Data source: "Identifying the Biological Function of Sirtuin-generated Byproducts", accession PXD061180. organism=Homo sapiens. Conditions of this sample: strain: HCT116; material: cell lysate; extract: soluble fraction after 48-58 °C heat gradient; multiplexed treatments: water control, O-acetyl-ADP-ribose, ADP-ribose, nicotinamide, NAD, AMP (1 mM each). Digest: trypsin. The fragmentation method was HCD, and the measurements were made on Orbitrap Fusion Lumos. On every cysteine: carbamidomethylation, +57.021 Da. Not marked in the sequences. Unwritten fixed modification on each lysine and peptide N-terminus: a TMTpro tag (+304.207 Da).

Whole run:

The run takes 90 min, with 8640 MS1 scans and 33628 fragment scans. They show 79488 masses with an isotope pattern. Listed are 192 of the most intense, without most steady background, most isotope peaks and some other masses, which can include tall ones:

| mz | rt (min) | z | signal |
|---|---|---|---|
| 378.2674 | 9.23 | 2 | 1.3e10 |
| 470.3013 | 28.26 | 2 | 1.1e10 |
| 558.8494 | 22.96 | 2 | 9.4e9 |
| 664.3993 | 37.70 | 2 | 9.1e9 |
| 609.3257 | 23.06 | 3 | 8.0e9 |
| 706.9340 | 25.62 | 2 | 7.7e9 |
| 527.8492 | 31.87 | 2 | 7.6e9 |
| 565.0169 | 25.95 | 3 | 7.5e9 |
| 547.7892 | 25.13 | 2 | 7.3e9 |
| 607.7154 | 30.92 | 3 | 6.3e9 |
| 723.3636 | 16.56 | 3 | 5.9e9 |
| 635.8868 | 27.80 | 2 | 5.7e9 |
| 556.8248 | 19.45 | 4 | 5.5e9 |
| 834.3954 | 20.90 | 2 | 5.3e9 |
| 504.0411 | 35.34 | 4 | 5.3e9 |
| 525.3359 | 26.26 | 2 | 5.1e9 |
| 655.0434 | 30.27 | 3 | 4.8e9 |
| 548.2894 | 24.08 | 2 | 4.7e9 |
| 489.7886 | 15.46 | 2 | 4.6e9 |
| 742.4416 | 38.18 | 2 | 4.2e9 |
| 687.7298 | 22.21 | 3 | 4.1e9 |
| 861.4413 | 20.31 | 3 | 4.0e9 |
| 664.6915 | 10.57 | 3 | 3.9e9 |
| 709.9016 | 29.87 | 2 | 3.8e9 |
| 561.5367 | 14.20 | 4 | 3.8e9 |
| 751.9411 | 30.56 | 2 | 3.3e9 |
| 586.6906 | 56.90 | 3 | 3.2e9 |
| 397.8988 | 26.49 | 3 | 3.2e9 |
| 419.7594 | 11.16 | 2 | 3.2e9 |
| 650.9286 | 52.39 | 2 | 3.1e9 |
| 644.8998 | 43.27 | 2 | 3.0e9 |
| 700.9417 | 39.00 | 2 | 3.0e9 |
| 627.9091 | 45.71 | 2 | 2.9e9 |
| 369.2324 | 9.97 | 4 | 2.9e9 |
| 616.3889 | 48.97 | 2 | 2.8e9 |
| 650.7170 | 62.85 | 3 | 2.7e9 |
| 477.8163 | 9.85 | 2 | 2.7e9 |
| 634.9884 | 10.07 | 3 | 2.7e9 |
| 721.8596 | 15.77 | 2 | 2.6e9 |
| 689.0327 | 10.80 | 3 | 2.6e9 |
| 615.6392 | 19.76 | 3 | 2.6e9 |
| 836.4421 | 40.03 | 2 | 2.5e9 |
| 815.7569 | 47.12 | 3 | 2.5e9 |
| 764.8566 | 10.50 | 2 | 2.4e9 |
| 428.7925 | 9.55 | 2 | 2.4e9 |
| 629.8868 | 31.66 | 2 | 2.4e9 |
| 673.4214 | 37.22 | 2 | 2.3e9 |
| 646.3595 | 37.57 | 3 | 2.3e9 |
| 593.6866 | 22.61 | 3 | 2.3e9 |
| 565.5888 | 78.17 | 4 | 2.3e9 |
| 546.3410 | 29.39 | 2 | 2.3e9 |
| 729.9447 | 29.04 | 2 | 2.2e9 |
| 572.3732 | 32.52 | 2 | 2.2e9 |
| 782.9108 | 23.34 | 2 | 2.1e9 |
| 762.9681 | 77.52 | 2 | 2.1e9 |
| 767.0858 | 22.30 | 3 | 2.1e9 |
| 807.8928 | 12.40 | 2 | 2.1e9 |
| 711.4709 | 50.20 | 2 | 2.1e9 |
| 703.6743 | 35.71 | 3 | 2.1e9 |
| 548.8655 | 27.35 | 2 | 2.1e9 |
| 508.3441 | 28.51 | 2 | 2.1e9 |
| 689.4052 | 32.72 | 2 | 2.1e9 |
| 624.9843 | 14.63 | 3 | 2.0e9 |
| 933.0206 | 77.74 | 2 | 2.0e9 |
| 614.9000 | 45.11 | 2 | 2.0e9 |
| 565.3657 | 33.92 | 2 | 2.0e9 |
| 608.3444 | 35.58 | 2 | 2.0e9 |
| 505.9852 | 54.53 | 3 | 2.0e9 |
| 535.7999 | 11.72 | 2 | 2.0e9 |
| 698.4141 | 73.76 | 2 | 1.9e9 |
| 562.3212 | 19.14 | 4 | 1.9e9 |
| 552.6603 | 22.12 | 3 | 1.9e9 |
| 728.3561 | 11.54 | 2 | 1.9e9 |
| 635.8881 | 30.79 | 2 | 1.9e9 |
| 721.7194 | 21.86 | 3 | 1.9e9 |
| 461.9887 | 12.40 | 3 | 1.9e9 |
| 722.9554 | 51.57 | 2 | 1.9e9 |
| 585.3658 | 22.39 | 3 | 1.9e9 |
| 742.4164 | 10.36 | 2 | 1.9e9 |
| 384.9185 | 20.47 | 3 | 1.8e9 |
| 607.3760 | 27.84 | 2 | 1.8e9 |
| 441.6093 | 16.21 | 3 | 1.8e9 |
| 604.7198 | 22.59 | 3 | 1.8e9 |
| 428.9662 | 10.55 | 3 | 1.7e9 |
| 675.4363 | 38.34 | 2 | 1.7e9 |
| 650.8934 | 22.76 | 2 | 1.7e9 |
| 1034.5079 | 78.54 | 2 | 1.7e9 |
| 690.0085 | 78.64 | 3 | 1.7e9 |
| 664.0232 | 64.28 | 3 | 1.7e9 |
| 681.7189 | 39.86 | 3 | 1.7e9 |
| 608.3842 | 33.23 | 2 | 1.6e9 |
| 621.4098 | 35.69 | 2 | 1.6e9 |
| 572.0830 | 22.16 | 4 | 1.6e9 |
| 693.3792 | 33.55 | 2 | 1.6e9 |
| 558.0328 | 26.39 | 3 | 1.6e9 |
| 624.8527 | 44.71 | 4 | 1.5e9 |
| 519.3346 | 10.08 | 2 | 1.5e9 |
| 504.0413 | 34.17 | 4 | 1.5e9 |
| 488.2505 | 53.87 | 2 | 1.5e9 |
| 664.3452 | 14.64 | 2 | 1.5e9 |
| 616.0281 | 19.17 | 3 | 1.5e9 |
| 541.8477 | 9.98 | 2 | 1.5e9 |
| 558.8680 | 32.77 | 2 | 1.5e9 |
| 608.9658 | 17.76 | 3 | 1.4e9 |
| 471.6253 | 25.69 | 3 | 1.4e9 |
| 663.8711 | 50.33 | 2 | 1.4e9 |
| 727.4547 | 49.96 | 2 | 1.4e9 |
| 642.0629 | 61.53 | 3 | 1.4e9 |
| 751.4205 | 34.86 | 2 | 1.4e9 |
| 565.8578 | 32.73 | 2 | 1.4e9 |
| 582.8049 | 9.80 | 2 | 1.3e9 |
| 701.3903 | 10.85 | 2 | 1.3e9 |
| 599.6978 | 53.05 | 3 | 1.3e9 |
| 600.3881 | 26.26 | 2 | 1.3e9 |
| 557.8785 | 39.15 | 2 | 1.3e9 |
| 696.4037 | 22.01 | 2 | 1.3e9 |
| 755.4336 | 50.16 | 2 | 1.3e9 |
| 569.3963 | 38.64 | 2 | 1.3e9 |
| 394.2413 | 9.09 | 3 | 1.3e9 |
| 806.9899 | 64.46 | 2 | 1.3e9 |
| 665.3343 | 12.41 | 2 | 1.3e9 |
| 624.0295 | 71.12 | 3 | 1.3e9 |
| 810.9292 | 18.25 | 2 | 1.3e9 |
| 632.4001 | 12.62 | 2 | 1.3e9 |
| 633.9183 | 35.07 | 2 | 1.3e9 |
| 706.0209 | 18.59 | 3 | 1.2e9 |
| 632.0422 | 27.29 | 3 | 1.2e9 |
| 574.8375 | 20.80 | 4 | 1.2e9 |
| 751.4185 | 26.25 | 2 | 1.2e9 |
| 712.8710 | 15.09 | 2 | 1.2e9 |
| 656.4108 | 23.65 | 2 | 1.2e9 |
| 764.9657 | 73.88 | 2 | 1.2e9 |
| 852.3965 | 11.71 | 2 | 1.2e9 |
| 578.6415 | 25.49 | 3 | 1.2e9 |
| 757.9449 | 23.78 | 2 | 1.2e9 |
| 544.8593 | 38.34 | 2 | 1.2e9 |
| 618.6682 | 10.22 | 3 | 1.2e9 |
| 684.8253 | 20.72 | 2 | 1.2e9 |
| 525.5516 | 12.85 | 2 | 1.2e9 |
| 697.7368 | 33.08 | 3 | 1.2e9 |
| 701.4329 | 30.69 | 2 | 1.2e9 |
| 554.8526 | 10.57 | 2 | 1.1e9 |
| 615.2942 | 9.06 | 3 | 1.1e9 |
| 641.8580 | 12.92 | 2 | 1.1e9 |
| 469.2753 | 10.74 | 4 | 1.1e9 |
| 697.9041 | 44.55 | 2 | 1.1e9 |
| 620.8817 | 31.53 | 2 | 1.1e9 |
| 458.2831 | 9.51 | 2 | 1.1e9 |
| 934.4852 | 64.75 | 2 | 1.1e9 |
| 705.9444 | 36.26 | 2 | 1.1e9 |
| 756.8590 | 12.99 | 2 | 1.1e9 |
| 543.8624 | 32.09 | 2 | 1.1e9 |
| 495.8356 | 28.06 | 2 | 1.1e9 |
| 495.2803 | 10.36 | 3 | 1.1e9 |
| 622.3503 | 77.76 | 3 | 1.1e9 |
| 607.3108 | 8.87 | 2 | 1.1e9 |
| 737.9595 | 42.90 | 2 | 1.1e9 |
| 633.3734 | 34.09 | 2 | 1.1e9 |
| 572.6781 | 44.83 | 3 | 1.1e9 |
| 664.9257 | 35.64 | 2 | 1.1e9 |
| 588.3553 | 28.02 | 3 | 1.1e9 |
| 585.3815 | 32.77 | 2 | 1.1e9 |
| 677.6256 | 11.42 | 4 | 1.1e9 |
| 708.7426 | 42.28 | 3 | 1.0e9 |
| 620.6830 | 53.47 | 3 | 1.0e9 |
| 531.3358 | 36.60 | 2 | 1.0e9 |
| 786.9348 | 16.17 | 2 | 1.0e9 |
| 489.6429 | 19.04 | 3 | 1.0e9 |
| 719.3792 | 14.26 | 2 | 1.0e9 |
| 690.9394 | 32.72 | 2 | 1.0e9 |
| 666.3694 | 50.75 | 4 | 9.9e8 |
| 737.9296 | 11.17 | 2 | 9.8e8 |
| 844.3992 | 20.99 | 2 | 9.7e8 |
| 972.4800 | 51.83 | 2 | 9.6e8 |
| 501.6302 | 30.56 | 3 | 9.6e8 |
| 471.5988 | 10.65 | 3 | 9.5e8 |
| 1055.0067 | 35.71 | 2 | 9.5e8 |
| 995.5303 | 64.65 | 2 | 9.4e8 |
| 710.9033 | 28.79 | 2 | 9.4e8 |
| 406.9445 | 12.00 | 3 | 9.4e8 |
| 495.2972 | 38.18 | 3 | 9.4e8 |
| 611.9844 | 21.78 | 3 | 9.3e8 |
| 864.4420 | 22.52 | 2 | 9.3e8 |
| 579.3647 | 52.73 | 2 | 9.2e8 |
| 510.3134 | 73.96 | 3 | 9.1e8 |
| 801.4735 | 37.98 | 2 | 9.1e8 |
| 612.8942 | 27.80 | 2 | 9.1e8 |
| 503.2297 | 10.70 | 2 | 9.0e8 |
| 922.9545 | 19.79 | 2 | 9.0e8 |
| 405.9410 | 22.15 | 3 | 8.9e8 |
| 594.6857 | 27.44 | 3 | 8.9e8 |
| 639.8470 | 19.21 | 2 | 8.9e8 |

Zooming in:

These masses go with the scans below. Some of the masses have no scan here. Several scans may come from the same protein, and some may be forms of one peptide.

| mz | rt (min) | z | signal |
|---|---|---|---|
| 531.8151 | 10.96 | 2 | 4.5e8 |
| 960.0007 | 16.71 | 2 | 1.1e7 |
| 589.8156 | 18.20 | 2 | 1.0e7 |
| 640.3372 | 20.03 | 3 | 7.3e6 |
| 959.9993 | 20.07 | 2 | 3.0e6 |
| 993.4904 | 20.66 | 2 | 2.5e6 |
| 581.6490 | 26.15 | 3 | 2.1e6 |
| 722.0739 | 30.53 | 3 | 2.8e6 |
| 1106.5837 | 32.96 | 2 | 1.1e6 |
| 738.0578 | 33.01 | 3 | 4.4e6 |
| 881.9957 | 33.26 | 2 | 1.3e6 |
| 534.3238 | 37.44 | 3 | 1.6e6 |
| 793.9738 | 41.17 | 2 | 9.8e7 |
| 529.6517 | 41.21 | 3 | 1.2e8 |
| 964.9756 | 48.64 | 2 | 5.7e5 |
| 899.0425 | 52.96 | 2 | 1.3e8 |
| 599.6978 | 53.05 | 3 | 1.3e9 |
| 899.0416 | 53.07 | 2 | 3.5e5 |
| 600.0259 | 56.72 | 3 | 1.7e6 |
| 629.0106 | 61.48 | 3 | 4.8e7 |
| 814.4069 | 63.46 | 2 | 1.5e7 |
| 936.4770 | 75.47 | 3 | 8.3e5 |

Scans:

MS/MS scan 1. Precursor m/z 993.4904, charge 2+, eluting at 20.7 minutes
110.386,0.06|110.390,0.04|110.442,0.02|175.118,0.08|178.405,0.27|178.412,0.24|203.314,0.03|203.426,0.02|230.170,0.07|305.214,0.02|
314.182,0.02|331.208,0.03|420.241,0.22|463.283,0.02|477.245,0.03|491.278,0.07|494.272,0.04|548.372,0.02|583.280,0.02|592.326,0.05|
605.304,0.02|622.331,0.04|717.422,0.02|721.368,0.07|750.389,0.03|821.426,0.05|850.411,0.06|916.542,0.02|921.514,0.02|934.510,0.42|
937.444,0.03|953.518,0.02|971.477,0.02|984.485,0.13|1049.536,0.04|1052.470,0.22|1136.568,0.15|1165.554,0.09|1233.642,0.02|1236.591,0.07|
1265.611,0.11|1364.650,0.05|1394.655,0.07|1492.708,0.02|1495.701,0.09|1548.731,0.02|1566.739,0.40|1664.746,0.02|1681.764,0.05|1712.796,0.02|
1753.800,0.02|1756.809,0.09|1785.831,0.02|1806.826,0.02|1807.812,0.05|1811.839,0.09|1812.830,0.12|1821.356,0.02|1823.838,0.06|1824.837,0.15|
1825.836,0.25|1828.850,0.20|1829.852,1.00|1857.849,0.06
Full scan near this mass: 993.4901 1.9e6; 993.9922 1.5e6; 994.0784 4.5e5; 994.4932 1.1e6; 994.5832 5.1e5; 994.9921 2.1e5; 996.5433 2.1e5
Marked peaks: 175.12 [y1 +R] | 331.21 [y3 +GV] | 494.27 [y4 +Y] | 622.33 [y5 +Q] | 750.39 [y6 +Q] | 821.43 [y7 +A] | 934.51 [y8 +L] | 1049.54 [y9 +D] | 1136.57 [y10 +S] | 1265.61 [y11 +E] | 1394.66 [y12 +E] | 1495.70 [y13 +T] | 1566.74 [y14 +A] | 420.24 [b1 +D] | 491.28 [b2 +A] | 592.33 [b3 +T] | 721.37 [b4 +E] | 850.41 [b5 +E] | 937.44 [b6 +S] | 1052.47 [b7 +D] | 1165.55 [b8 +L] | 1236.59 [b9 +A] | 1364.65 [b10 +Q] | 1492.71 [b11 +Q] | 1712.80 [b13 +YG] | 314.18 [y3-NH3] | 477.25 [y4-NH3] | 605.30 [y5-NH3] | 1548.73 [y14-H2O] | 463.28 [a2] | 984.49 [p-H2O²⁺] | 305.21 [cleaved tag]
Sequence: DATEESDLAQQYGVR
Confidence: near certain
Protein: Protein disulfide-isomerase (P4HB, P07237)

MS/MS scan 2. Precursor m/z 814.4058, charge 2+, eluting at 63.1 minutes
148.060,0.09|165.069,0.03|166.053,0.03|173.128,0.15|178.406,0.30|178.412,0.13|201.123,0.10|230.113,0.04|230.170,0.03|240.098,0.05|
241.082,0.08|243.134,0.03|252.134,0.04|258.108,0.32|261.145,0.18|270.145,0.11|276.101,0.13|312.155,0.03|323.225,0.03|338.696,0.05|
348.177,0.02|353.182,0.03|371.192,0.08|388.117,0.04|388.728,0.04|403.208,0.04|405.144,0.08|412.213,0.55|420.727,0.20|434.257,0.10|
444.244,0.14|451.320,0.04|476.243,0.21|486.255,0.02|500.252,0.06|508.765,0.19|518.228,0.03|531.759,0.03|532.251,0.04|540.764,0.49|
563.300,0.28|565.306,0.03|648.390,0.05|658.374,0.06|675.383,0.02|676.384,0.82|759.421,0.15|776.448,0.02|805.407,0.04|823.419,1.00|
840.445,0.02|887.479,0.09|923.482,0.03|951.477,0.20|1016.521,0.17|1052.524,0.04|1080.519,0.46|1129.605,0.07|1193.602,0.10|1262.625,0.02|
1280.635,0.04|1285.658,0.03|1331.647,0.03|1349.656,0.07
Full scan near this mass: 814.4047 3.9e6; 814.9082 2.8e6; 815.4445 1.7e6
Marked peaks: 148.06 [y1 +E] | 261.15 [y2 +L] | 348.18 [y3 +S] | 434.26 [b1 +E] | 563.30 [b2 +E] | 676.38 [b3 +L] | 823.42 [b4 +M[Oxidation]] | 951.48 [b5 +Q] | 1080.52 [b6 +E] | 1193.60 [b7 +L] | 1280.64 [b8 +S] | 243.13 [y2-H2O] | 658.37 [b3-H2O] | 759.42 [b4-CH4SO] | 887.48 [b5-CH4SO] | 1016.52 [b6-CH4SO] | 1129.61 [b7-CH4SO] | 1262.63 [b8-H2O] | 1349.66 [b9-H2O] | 648.39 [a3] | 923.48 [a5] | 1052.52 [a6] | 173.13 [int. LS-CO] | 201.12 [int. LS] | 230.11 [int. QE-CO] | 240.10 [int. QE-H2O] | 258.11 [int. QE] | 276.10 [int. M[Oxidation]Q] | 353.18 [int. QEL-H2O] | 371.19 [int. QEL] | 405.14 [int. M[Oxidation]QE] | 518.23 [int. ELM[Oxidation]Q]
Sequence: EELM[Oxidation]QELSSLE
Confidence: near certain
Protein: Lys-63-specific deubiquitinase BRCC36 (BRCC3, P46736)

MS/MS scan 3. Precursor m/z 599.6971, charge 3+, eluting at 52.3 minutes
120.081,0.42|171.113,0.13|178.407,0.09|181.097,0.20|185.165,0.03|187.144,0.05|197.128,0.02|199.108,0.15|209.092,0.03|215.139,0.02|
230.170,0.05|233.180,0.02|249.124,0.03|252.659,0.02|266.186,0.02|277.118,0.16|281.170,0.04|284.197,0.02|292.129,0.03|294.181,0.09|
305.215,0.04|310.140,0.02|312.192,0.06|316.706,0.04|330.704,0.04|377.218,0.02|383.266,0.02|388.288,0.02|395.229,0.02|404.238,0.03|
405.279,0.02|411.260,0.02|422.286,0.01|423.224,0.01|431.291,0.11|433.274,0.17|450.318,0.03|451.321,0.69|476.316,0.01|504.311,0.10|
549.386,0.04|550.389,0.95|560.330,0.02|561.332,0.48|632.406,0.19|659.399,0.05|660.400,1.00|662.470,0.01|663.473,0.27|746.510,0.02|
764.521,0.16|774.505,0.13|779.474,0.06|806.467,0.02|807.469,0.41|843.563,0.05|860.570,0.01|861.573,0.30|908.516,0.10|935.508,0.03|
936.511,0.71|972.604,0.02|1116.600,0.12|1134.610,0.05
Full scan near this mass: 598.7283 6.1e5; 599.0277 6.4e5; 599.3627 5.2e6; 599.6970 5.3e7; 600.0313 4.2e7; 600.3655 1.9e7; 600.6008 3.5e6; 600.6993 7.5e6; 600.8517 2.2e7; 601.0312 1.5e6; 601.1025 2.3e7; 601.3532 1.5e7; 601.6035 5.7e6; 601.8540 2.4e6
Marked peaks: 451.32 [y1 +K] | 550.39 [y2 +V] | 663.47 [y3 +I] | 764.52 [y4 +T] | 861.57 [y5 +P] | 431.29 [y5²⁺] | 433.27 [b1 +Q] | 504.31 [b2 +A] | 561.33 [b3 +G] | 660.40 [b4 +V] | 807.47 [b5 +F] | 936.51 [b6 +E] | 1134.61 [b8 +PT] | 746.51 [y4-H2O] | 843.56 [y5-H2O] | 422.29 [y5-H2O²⁺] | 972.60 [y6-H2O] | 1116.60 [b8-H2O] | 405.28 [a1] | 476.32 [a2] | 632.41 [a4] | 779.47 [a5] | 908.52 [a6] | 171.11 [int. PT-CO] | 181.10 [int. PT-H2O] | 187.14 [int. TI-CO] | 197.13 [int. TI-H2O] | 199.11 [int. PT] | 215.14 [int. TI] | 249.12 [int. FE-CO] | 277.12 [int. FE] | 294.18 [int. PTI-H2O] | 312.19 [int. PTI] | 411.26 [int. PTIV] | 120.08 [immonium F] | 305.22 [cleaved tag]
Sequence: QAGVFEPTIVK
Confidence: near certain
Protein: T-complex protein 1 subunit alpha (TCP1, P17987)

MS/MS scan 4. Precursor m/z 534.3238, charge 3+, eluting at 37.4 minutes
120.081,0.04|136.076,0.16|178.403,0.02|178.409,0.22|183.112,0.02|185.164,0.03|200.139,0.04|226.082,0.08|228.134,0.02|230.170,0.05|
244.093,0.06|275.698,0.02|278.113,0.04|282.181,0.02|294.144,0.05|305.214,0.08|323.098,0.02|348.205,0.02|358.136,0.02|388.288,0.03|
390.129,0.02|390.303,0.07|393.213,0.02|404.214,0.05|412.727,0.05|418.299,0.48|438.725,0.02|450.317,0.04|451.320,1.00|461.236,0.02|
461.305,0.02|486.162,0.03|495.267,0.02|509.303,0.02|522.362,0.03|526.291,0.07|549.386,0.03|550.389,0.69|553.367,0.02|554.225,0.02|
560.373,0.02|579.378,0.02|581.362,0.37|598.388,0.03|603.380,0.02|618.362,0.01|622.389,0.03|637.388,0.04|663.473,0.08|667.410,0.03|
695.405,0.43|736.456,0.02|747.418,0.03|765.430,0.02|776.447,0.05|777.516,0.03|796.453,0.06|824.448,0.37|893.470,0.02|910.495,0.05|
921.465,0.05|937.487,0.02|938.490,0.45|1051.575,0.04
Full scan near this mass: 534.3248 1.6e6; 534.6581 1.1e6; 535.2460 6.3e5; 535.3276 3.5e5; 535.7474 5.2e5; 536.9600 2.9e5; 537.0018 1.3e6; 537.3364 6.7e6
Marked peaks: 451.32 [y1 +K] | 550.39 [y2 +V] | 275.70 [y2²⁺] | 663.47 [y3 +L] | 777.52 [y4 +N] | 418.30 [b1 +L] | 581.36 [b2 +Y] | 695.41 [b3 +N] | 824.45 [b4 +E] | 938.49 [b5 +N] | 1051.58 [b6 +L] | 921.47 [b5-NH3] | 390.30 [a1] | 553.37 [a2] | 667.41 [a3] | 796.45 [a4] | 910.50 [a5] | 200.14 [int. NL-CO] | 226.08 [int. NE-H2O] | 228.13 [int. NL] | 244.09 [int. NE] | 278.11 [int. YN] | 358.14 [int. NEN] | 136.08 [immonium Y] | 305.21 [cleaved tag]
Sequence: LYNENLVK
Confidence: near certain
Protein: eIF5-mimic protein 2 (BZW1, Q7L1Q6)

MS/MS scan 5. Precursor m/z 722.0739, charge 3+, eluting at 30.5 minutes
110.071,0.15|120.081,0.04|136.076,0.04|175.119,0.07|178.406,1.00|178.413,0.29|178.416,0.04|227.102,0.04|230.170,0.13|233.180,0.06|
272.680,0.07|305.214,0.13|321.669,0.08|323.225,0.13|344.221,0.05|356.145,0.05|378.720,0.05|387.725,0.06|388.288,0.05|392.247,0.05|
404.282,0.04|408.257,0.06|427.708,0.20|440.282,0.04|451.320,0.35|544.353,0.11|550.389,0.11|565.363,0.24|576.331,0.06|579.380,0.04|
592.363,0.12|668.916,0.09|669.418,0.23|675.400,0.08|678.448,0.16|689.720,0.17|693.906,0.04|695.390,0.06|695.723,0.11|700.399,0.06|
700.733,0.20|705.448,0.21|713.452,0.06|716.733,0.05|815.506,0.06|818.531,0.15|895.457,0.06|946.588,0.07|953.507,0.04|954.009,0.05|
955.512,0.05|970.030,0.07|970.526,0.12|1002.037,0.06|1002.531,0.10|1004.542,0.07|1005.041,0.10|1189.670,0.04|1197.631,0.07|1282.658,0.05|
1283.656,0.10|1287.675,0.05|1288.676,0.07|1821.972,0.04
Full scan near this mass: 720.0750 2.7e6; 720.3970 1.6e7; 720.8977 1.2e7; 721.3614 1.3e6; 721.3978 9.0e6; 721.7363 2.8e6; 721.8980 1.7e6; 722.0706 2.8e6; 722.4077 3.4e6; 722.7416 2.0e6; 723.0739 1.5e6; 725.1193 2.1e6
Marked peaks: 451.32 [y1 +K] | 565.36 [y2 +N] | 678.45 [y3 +L] | 815.51 [y4 +H] | 408.26 [y4²⁺] | 392.25 [b1 +S] | 592.36 [b3 +VT] | 705.45 [b4 +L] | 818.53 [b5 +I] | 946.59 [b6 +Q] | 1189.67 [b8 +EN] | 110.07 [immonium H] | 305.21 [cleaved tag]
Sequence: SVTLIQENCHLNK
Confidence: near certain
Protein: tRNA (guanine(27)-N(2))-dimethyltransferase (TRMT1L, Q7Z2T5)

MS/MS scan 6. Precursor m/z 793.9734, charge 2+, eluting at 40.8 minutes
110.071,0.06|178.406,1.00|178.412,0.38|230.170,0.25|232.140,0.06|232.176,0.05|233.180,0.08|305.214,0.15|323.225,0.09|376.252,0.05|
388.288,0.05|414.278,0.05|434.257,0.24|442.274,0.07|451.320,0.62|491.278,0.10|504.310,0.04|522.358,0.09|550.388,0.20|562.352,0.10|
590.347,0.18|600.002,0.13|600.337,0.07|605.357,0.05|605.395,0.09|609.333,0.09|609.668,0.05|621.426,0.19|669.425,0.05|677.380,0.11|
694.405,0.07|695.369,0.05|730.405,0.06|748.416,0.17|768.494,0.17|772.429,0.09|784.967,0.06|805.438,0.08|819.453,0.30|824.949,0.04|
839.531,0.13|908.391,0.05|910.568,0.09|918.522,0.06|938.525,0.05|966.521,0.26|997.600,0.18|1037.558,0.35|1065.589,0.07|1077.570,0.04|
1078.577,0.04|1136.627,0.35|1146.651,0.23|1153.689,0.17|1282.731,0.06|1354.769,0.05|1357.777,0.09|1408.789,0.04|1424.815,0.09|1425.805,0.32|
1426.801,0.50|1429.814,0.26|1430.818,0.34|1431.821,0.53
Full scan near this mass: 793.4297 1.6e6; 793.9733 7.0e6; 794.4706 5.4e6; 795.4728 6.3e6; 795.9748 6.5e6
Marked peaks: 451.32 [y1 +K] | 550.39 [y2 +V] | 621.43 [y3 +A] | 768.49 [y4 +F] | 839.53 [y5 +A] | 910.57 [y6 +A] | 997.60 [y7 +S] | 1153.69 [y9 +GV] | 434.26 [b1 +E] | 491.28 [b2 +G] | 590.35 [b3 +V] | 677.38 [b4 +S] | 748.42 [b5 +A] | 819.45 [b6 +A] | 966.52 [b7 +F] | 1037.56 [b8 +A] | 1136.63 [b9 +V] | 730.41 [b5-H2O] | 562.35 [a3] | 938.53 [a7] | 784.97 [p-H2O²⁺] | 305.21 [cleaved tag]
Sequence: EGVSAAFAVK
Confidence: near certain
Protein: eIF5-mimic protein 2 (BZW1, Q7L1Q6)

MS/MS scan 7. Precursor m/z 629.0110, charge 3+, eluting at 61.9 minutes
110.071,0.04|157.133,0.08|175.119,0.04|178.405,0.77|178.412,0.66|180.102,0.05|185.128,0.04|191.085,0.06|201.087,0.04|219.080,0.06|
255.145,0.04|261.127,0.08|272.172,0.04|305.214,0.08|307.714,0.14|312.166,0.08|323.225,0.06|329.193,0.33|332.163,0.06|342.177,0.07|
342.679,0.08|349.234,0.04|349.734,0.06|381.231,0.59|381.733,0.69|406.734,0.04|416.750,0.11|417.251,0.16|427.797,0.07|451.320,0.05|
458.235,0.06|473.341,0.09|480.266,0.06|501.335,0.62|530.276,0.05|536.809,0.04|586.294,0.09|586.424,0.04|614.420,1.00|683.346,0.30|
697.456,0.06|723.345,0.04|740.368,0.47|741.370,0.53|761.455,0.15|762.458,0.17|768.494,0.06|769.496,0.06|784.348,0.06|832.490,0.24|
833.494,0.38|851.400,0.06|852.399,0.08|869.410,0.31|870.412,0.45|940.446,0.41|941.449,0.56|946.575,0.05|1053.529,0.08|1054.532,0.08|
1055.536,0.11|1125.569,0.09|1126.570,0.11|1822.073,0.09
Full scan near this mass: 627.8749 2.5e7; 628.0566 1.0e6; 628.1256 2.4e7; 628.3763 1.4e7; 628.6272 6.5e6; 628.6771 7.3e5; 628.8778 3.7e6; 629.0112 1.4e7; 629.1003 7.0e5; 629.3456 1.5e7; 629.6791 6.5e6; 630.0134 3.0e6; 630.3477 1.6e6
Marked peaks: none made
Sequence: none found

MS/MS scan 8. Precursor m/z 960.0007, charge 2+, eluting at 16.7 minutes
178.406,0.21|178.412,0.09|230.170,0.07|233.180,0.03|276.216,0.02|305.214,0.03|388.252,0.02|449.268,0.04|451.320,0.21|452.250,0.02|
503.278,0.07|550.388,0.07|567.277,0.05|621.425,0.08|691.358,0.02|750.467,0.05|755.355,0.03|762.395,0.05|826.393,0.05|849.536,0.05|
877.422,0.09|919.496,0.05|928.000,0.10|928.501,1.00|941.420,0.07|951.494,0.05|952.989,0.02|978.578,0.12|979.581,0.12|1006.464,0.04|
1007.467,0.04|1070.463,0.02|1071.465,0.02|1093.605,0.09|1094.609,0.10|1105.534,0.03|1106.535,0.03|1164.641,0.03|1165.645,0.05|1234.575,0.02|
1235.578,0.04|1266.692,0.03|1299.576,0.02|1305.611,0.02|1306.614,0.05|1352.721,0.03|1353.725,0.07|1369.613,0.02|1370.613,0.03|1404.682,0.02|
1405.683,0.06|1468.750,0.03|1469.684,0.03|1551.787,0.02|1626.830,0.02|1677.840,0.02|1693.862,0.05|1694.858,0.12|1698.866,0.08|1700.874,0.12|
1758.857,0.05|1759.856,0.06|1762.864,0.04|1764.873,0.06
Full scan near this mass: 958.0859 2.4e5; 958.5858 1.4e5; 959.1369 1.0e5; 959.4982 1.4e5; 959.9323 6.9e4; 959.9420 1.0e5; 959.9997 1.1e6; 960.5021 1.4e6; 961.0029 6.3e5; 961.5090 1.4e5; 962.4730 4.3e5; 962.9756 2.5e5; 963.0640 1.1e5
Marked peaks: 451.32 [y1 +K] | 550.39 [y2 +V] | 621.43 [y3 +A] | 750.47 [y4 +E] | 849.54 [y5 +V] | 978.58 [y6 +E] | 1093.61 [y7 +N[Deamidated]] | 1164.64 [y8 +A] | 1352.72 [y10 +ST] | 452.25 [b1 +M[Oxidation]] | 567.28 [b2 +D] | 755.36 [b4 +ST] | 826.39 [b5 +A] | 941.42 [b6 +N[Deamidated]] | 1070.46 [b7 +E] | 1369.61 [b10 +VEA] | 503.28 [b2-CH4SO] | 691.36 [b4-CH4SO] | 762.40 [b5-CH4SO] | 877.42 [b6-CH4SO] | 1006.46 [b7-CH4SO] | 1105.53 [b8-CH4SO] | 1234.58 [b9-CH4SO] | 1305.61 [b10-CH4SO] | 1404.68 [b11-CH4SO] | 928.00 [p-CH4SO²⁺] | 951.49 [p-NH3²⁺] | 305.21 [cleaved tag] | 979.58 [y6+i] | 1007.47 [b7-CH4SO+i] | 1071.47 [b7+i] | 1094.61 [y7+i] | 1106.54 [b8-CH4SO+i]
Sequence: M[Oxidation]DSTAN[Deamidated]EVEAVK
Confidence: near certain
Protein: Protein disulfide-isomerase (P4HB, P07237)

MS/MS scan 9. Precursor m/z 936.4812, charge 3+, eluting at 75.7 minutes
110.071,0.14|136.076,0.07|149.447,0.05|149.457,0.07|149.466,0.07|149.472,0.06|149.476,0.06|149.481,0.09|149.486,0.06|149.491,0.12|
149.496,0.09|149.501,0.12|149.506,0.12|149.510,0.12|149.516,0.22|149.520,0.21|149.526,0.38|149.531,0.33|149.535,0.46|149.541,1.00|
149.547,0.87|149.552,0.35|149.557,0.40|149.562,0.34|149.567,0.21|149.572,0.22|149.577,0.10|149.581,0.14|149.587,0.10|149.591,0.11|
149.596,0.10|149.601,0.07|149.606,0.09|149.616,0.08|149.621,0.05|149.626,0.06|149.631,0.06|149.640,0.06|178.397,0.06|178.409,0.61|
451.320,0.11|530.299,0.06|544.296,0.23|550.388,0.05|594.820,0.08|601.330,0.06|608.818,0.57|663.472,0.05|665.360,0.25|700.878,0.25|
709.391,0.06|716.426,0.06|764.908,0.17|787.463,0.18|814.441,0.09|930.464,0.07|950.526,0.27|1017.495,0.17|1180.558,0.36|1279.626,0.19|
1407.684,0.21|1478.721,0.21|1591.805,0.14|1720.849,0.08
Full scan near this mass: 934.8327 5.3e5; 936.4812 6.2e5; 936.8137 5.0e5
Marked peaks: 601.33 [y5] | 930.46 [y8 +TNN] | 1017.50 [y9 +S] | 1180.56 [y10 +Y] | 1279.63 [y11 +V] | 1407.68 [y12 +Q] | 1478.72 [y13 +A] | 1591.81 [y14 +L] | 1720.85 [y15 +E] | 716.43 [b4] | 787.46 [b5 +A] | 950.53 [b6 +Y] | 544.30 [b7²⁺ +H] | 608.82 [b8²⁺ +E] | 665.36 [b9²⁺ +L] | 700.88 [b10²⁺ +A] | 764.91 [b11²⁺ +Q] | 814.44 [b12²⁺ +V] | 110.07 [immonium H] | 136.08 [immonium Y]
Sequence: PLSNAYHELAQVYSTNNPSELR
Confidence: near certain
Protein: COP9 signalosome complex subunit 3 (COPS3, Q9UNS2)

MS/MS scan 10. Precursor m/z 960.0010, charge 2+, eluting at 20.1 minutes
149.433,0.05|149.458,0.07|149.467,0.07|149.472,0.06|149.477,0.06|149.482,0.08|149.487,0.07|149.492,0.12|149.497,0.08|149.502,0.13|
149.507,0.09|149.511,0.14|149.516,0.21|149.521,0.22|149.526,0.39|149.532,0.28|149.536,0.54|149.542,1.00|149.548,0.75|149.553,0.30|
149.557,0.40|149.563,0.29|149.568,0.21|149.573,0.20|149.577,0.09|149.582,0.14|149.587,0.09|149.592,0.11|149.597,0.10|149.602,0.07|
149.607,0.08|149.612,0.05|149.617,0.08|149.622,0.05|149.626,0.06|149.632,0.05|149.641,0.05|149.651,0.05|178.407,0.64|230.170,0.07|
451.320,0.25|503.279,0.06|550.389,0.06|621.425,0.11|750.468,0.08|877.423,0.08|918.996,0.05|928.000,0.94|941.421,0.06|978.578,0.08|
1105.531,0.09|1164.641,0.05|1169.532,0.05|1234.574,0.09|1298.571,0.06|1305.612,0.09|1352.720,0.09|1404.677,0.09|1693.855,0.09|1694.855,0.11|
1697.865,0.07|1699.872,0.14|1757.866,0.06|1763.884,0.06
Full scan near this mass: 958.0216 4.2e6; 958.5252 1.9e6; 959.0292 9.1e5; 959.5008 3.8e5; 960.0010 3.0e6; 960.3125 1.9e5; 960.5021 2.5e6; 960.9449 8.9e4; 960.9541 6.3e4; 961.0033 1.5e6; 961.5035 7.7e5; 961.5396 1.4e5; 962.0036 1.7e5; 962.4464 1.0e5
The same precursor as scan 8, but 3 min later. Shared peaks include that scan's b6, y1, y2, y3, y4, y6, y8 and y10.
Marked peaks: 451.32 [y1 +K] | 550.39 [y2 +V] | 621.43 [y3 +A] | 750.47 [y4 +E] | 978.58 [y6 +EV] | 1164.64 [y8 +AN[Deamidated]] | 1352.72 [y10 +ST] | 941.42 [b6] | 1169.53 [b8 +EV] | 1298.57 [b9 +E] | 503.28 [b2-CH4SO] | 877.42 [b6-CH4SO] | 1105.53 [b8-CH4SO] | 1234.57 [b9-CH4SO] | 1305.61 [b10-CH4SO] | 1404.68 [b11-CH4SO] | 928.00 [p-CH4SO²⁺]
Sequence: M[Oxidation]DSTAN[Deamidated]EVEAVK
Confidence: very likely
Protein: Protein disulfide-isomerase (P4HB, P07237)

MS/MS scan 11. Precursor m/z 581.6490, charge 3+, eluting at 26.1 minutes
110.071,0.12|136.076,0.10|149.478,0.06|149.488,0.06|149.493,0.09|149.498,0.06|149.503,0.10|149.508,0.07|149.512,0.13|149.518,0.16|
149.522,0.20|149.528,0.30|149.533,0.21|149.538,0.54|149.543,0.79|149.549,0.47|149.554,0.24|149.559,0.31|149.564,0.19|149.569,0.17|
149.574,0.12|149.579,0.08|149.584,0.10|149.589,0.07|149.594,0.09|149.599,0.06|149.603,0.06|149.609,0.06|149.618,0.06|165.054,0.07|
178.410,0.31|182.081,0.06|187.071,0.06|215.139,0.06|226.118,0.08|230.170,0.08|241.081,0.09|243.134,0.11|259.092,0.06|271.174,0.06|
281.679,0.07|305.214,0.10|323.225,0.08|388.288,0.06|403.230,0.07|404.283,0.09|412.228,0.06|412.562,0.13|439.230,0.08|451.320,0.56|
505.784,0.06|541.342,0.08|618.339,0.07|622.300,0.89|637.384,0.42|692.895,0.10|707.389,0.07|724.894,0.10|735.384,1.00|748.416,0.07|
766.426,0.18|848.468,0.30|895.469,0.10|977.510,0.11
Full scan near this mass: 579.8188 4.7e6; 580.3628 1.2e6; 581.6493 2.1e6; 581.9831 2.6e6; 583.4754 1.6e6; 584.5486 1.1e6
Marked peaks: 451.32 [y1 +K] | 637.38 [y3 +GE] | 766.43 [y4 +E] | 895.47 [y5 +E] | 622.30 [b3 +SDD] | 735.38 [b4 +I] | 848.47 [b5 +L] | 977.51 [b6 +E] | 281.68 [y2-H2O²⁺] | 748.42 [y4-H2O] | 439.23 [y5-H2O²⁺] | 707.39 [a4] | 305.21 [cleaved tag]
Sequence: SDDILEEGEK
Confidence: near certain
Protein: tRNA (guanine(27)-N(2))-dimethyltransferase (TRMT1L, Q7Z2T5)

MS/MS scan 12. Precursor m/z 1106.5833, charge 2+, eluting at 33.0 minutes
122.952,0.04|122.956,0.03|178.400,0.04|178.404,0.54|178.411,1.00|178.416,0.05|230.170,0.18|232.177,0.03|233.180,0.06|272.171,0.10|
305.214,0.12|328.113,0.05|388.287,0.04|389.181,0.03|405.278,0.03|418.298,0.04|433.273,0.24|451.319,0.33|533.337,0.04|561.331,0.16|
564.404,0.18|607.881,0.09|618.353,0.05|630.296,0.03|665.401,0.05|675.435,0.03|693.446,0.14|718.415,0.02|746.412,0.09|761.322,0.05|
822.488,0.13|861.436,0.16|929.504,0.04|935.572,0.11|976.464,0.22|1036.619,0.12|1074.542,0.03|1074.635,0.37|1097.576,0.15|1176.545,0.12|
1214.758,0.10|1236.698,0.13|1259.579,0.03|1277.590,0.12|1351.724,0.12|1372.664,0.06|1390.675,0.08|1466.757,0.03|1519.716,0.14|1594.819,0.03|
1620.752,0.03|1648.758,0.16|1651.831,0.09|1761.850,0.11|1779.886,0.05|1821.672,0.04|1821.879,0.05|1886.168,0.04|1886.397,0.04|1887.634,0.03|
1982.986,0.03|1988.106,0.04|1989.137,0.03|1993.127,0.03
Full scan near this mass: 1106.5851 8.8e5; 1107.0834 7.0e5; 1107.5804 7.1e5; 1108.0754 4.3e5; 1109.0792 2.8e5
Marked peaks: 451.32 [y1 +K] | 564.40 [y2 +L] | 693.45 [y3 +E] | 822.49 [y4 +E] | 935.57 [y5 +L] | 1036.62 [y6 +T] | 1236.70 [y8 +EA] | 1351.72 [y9 +D] | 1466.76 [y10 +D] | 1594.82 [y11 +Q] | 1651.83 [y12 +G] | 1779.89 [y13 +Q] | 433.27 [b1 +Q] | 561.33 [b2 +Q] | 618.35 [b3 +G] | 746.41 [b4 +Q] | 861.44 [b5 +D] | 976.46 [b6 +D] | 1176.55 [b8 +EA] | 1277.59 [b9 +T] | 1390.68 [b10 +L] | 1519.72 [b11 +E] | 1648.76 [b12 +E] | 1761.85 [b13 +L] | 675.44 [y3-H2O] | 1259.58 [b9-H2O] | 1372.66 [b10-H2O] | 405.28 [a1] | 533.34 [a2] | 718.42 [a4] | 1097.58 [p-H2O²⁺] | 305.21 [cleaved tag]
Sequence: QQGQDDEATLEELK
Confidence: near certain
Protein: DNA-binding protein RFX7 (RFX7, Q2KHR2)

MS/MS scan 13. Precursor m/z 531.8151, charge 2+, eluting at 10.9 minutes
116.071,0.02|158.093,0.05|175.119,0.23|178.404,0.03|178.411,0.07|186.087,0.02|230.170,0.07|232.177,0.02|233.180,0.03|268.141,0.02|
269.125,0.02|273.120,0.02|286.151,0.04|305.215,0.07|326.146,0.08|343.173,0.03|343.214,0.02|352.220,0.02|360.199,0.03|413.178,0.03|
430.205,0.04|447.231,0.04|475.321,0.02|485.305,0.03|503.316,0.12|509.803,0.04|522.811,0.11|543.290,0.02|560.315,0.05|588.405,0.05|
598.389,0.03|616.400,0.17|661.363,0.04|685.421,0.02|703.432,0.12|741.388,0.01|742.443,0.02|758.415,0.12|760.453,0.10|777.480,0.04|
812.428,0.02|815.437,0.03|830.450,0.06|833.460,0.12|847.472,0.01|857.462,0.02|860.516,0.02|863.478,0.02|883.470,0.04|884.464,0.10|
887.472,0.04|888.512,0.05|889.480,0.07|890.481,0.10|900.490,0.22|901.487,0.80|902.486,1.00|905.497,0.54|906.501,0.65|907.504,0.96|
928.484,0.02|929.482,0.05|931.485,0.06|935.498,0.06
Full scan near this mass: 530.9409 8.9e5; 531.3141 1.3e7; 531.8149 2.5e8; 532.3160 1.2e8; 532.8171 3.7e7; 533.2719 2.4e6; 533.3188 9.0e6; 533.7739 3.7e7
Marked peaks: 175.12 [y1 +R] | 360.20 [y3 +GQ] | 447.23 [y4 +S] | 560.32 [y5 +L] | 661.36 [y6 +T] | 503.32 [b2 +PT] | 616.40 [b3 +L] | 703.43 [b4 +S] | 760.45 [b5 +G] | 888.51 [b6 +Q] | 158.09 [y1-NH3] | 286.15 [y2-NH3] | 343.17 [y3-NH3] | 430.21 [y4-NH3] | 543.29 [y5-NH3] | 485.31 [b2-H2O] | 598.39 [b3-H2O] | 685.42 [b4-H2O] | 742.44 [b5-H2O] | 475.32 [a2] | 588.41 [a3] | 860.52 [a6] | 522.81 [p-H2O²⁺] | 305.22 [cleaved tag]
Sequence: PTLSGQR
Confidence: near certain
Protein: eIF5-mimic protein 2 (BZW1, Q7L1Q6)

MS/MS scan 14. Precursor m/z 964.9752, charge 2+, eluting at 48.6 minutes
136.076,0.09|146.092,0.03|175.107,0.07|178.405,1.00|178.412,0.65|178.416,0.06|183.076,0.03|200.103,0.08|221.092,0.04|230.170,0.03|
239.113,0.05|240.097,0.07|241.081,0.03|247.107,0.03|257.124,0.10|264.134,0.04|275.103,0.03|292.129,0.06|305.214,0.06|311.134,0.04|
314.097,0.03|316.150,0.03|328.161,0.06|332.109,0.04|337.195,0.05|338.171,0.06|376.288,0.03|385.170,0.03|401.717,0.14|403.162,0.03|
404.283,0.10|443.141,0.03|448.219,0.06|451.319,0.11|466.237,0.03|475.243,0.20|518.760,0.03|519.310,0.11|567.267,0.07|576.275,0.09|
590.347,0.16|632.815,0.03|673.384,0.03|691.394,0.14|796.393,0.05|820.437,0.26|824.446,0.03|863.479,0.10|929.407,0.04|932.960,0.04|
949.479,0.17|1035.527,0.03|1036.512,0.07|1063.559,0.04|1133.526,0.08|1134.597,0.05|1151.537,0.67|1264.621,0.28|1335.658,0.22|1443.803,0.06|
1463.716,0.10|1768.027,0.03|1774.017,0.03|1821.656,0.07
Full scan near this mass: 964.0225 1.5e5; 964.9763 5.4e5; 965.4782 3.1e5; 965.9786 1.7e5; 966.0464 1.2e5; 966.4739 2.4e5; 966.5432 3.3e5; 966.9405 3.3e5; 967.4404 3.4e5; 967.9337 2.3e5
Marked peaks: 175.11 [y2 +GV] | 338.17 [y3 +Y] | 404.28 [b1 +V] | 519.31 [b2 +D] | 590.35 [b3 +A] | 691.39 [b4 +T] | 820.44 [b5 +E] | 949.48 [b6 +E] | 1036.51 [b7 +S] | 1151.54 [b8 +D] | 1264.62 [b9 +L] | 1335.66 [b10 +A] | 1463.72 [b11 +Q] | 448.22 [y4-H2O] | 673.38 [b4-H2O] | 1133.53 [b8-H2O] | 376.29 [a1] | 314.10 [int. ESD-H2O] | 316.15 [int. SDL] | 328.16 [int. AQQ] | 332.11 [int. ESD] | 136.08 [immonium Y] | 305.21 [cleaved tag]
Sequence: VDATEESDLAQQYGV
Confidence: near certain
Protein: Protein disulfide-isomerase (P4HB, P07237)

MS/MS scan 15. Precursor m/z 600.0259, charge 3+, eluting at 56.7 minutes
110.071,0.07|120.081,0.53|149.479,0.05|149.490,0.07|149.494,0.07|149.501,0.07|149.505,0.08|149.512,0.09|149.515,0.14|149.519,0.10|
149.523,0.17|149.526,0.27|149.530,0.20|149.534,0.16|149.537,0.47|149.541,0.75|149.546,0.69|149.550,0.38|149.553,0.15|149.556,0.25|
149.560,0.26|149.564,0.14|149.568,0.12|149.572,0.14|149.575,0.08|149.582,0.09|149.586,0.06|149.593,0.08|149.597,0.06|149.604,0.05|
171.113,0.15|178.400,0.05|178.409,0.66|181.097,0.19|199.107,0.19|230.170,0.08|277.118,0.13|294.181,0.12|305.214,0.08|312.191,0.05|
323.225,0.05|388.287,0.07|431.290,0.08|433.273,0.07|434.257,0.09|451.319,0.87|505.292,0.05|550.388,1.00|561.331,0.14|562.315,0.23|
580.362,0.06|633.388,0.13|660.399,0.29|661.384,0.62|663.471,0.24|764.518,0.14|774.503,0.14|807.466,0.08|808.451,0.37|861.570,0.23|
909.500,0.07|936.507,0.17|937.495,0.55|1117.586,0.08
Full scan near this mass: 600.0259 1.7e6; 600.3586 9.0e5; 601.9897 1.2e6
Relative to scan 3, this peptide measures about 0.99 Da heavier. Shared peaks include that scan's y1, y2, y3, y4, y5 and y5²⁺. Shifted by that mass: that scan's b1 to 434.26, b2 to 505.29, b3 to 562.32, b4 to 661.38, b5 to 808.45.
Marked peaks: 451.32 [y1 +K] | 550.39 [y2 +V] | 663.47 [y3 +I] | 764.52 [y4 +T] | 861.57 [y5 +P] | 431.29 [y5²⁺] | 434.26 [b1 +Q[Deamidated]] | 505.29 [b2 +A] | 562.32 [b3 +G] | 661.38 [b4 +V] | 808.45 [b5 +F] | 937.50 [b6 +E] | 1117.59 [b8-H2O] | 633.39 [a4] | 909.50 [a6] | 294.18 [int. PTI-H2O] | 312.19 [int. PTI] | 120.08 [immonium F] | 305.21 [cleaved tag]
Sequence: Q[Deamidated]AGVFEPTIVK
Confidence: near certain
Protein: T-complex protein 1 subunit alpha (TCP1, P17987)

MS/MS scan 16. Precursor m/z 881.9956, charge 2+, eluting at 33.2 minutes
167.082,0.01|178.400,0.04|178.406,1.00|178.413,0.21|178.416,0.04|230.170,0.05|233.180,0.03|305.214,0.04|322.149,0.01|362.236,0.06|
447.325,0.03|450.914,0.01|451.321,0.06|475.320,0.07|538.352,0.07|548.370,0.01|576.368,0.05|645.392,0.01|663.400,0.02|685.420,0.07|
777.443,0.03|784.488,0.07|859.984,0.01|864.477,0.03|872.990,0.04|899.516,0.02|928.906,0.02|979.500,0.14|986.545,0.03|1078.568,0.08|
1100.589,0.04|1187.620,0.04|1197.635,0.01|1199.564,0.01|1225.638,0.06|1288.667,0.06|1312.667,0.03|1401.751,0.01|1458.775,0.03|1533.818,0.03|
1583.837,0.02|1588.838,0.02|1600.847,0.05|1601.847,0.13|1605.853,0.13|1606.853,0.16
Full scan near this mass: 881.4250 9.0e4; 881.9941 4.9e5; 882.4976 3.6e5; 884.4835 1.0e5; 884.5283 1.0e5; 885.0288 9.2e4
Marked peaks: 451.32 [y1 +K] | 538.35 [y2 +S] | 685.42 [y3 +F] | 784.49 [y4 +V] | 899.52 [y5 +D] | 986.55 [y6 +S] | 1100.59 [y7 +N] | 1187.62 [y8 +S] | 1288.67 [y9 +T] | 1401.75 [y10 +I] | 362.24 [b1 +G] | 475.32 [b2 +I] | 576.37 [b3 +T] | 663.40 [b4 +S] | 777.44 [b5 +N] | 864.48 [b6 +S] | 979.50 [b7 +D] | 1078.57 [b8 +V] | 1225.64 [b9 +F] | 1312.67 [b10 +S] | 645.39 [b4-H2O] | 447.33 [a2] | 548.37 [a3] | 872.99 [p-H2O²⁺] | 305.21 [cleaved tag]
Sequence: GITSNSDVFSK
Confidence: near certain
Protein: Protein disulfide-isomerase (P4HB, P07237)

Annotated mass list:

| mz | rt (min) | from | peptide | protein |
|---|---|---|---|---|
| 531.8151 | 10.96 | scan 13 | PTLSGQR | BZW1 |
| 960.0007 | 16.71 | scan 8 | M[Oxidation]DSTAN[Deamidated]EVEAVK | P4HB |
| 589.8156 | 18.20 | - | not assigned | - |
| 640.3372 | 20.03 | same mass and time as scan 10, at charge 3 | M[Oxidation]DSTAN[Deamidated]EVEAVK | P4HB |
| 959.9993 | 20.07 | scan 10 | M[Oxidation]DSTAN[Deamidated]EVEAVK | P4HB |
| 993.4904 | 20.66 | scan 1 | DATEESDLAQQYGVR | P4HB |
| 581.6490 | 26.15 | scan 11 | SDDILEEGEK | TRMT1L |
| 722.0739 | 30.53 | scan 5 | SVTLIQENCHLNK | TRMT1L |
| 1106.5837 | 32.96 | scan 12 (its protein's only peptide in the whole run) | QQGQDDEATLEELK | RFX7 (rests on one peptide) |
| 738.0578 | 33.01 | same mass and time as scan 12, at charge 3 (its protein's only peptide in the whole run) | QQGQDDEATLEELK | RFX7 (rests on one peptide) |
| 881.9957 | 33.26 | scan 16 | GITSNSDVFSK | P4HB |
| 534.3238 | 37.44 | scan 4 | LYNENLVK | BZW1 |
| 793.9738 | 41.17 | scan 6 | EGVSAAFAVK | BZW1 |
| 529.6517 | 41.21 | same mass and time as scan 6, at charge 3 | EGVSAAFAVK | BZW1 |
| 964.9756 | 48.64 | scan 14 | VDATEESDLAQQYGV | P4HB |
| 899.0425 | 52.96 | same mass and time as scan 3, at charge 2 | QAGVFEPTIVK | TCP1 |
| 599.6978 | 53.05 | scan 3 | QAGVFEPTIVK | TCP1 |
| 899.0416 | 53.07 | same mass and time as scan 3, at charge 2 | QAGVFEPTIVK | TCP1 |
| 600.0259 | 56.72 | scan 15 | Q[Deamidated]AGVFEPTIVK | TCP1 |
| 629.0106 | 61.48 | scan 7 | not assigned | - |
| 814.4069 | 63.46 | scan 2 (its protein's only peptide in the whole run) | EELM[Oxidation]QELSSLE | BRCC3 (rests on one peptide) |
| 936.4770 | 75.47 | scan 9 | PLSNAYHELAQVYSTNNPSELR | COPS3 |

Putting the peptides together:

- Scans 1, 8, 10, 14 and 16: 4 peptides of Protein disulfide-isomerase (P4HB, P07237). These scans cover residues 82-97, 185-195 and 425-436 of its 508 residues.
- Scans 4, 6 and 13: 3 peptides of eIF5-mimic protein 2 (BZW1, Q7L1Q6). These scans cover residues 9-15 and 171-188 of its 419 residues.
- Scans 5 and 11: 2 peptides of tRNA (guanine(27)-N(2))-dimethyltransferase (TRMT1L, Q7Z2T5). These scans cover residues 312-324 and 337-346 of its 733 residues.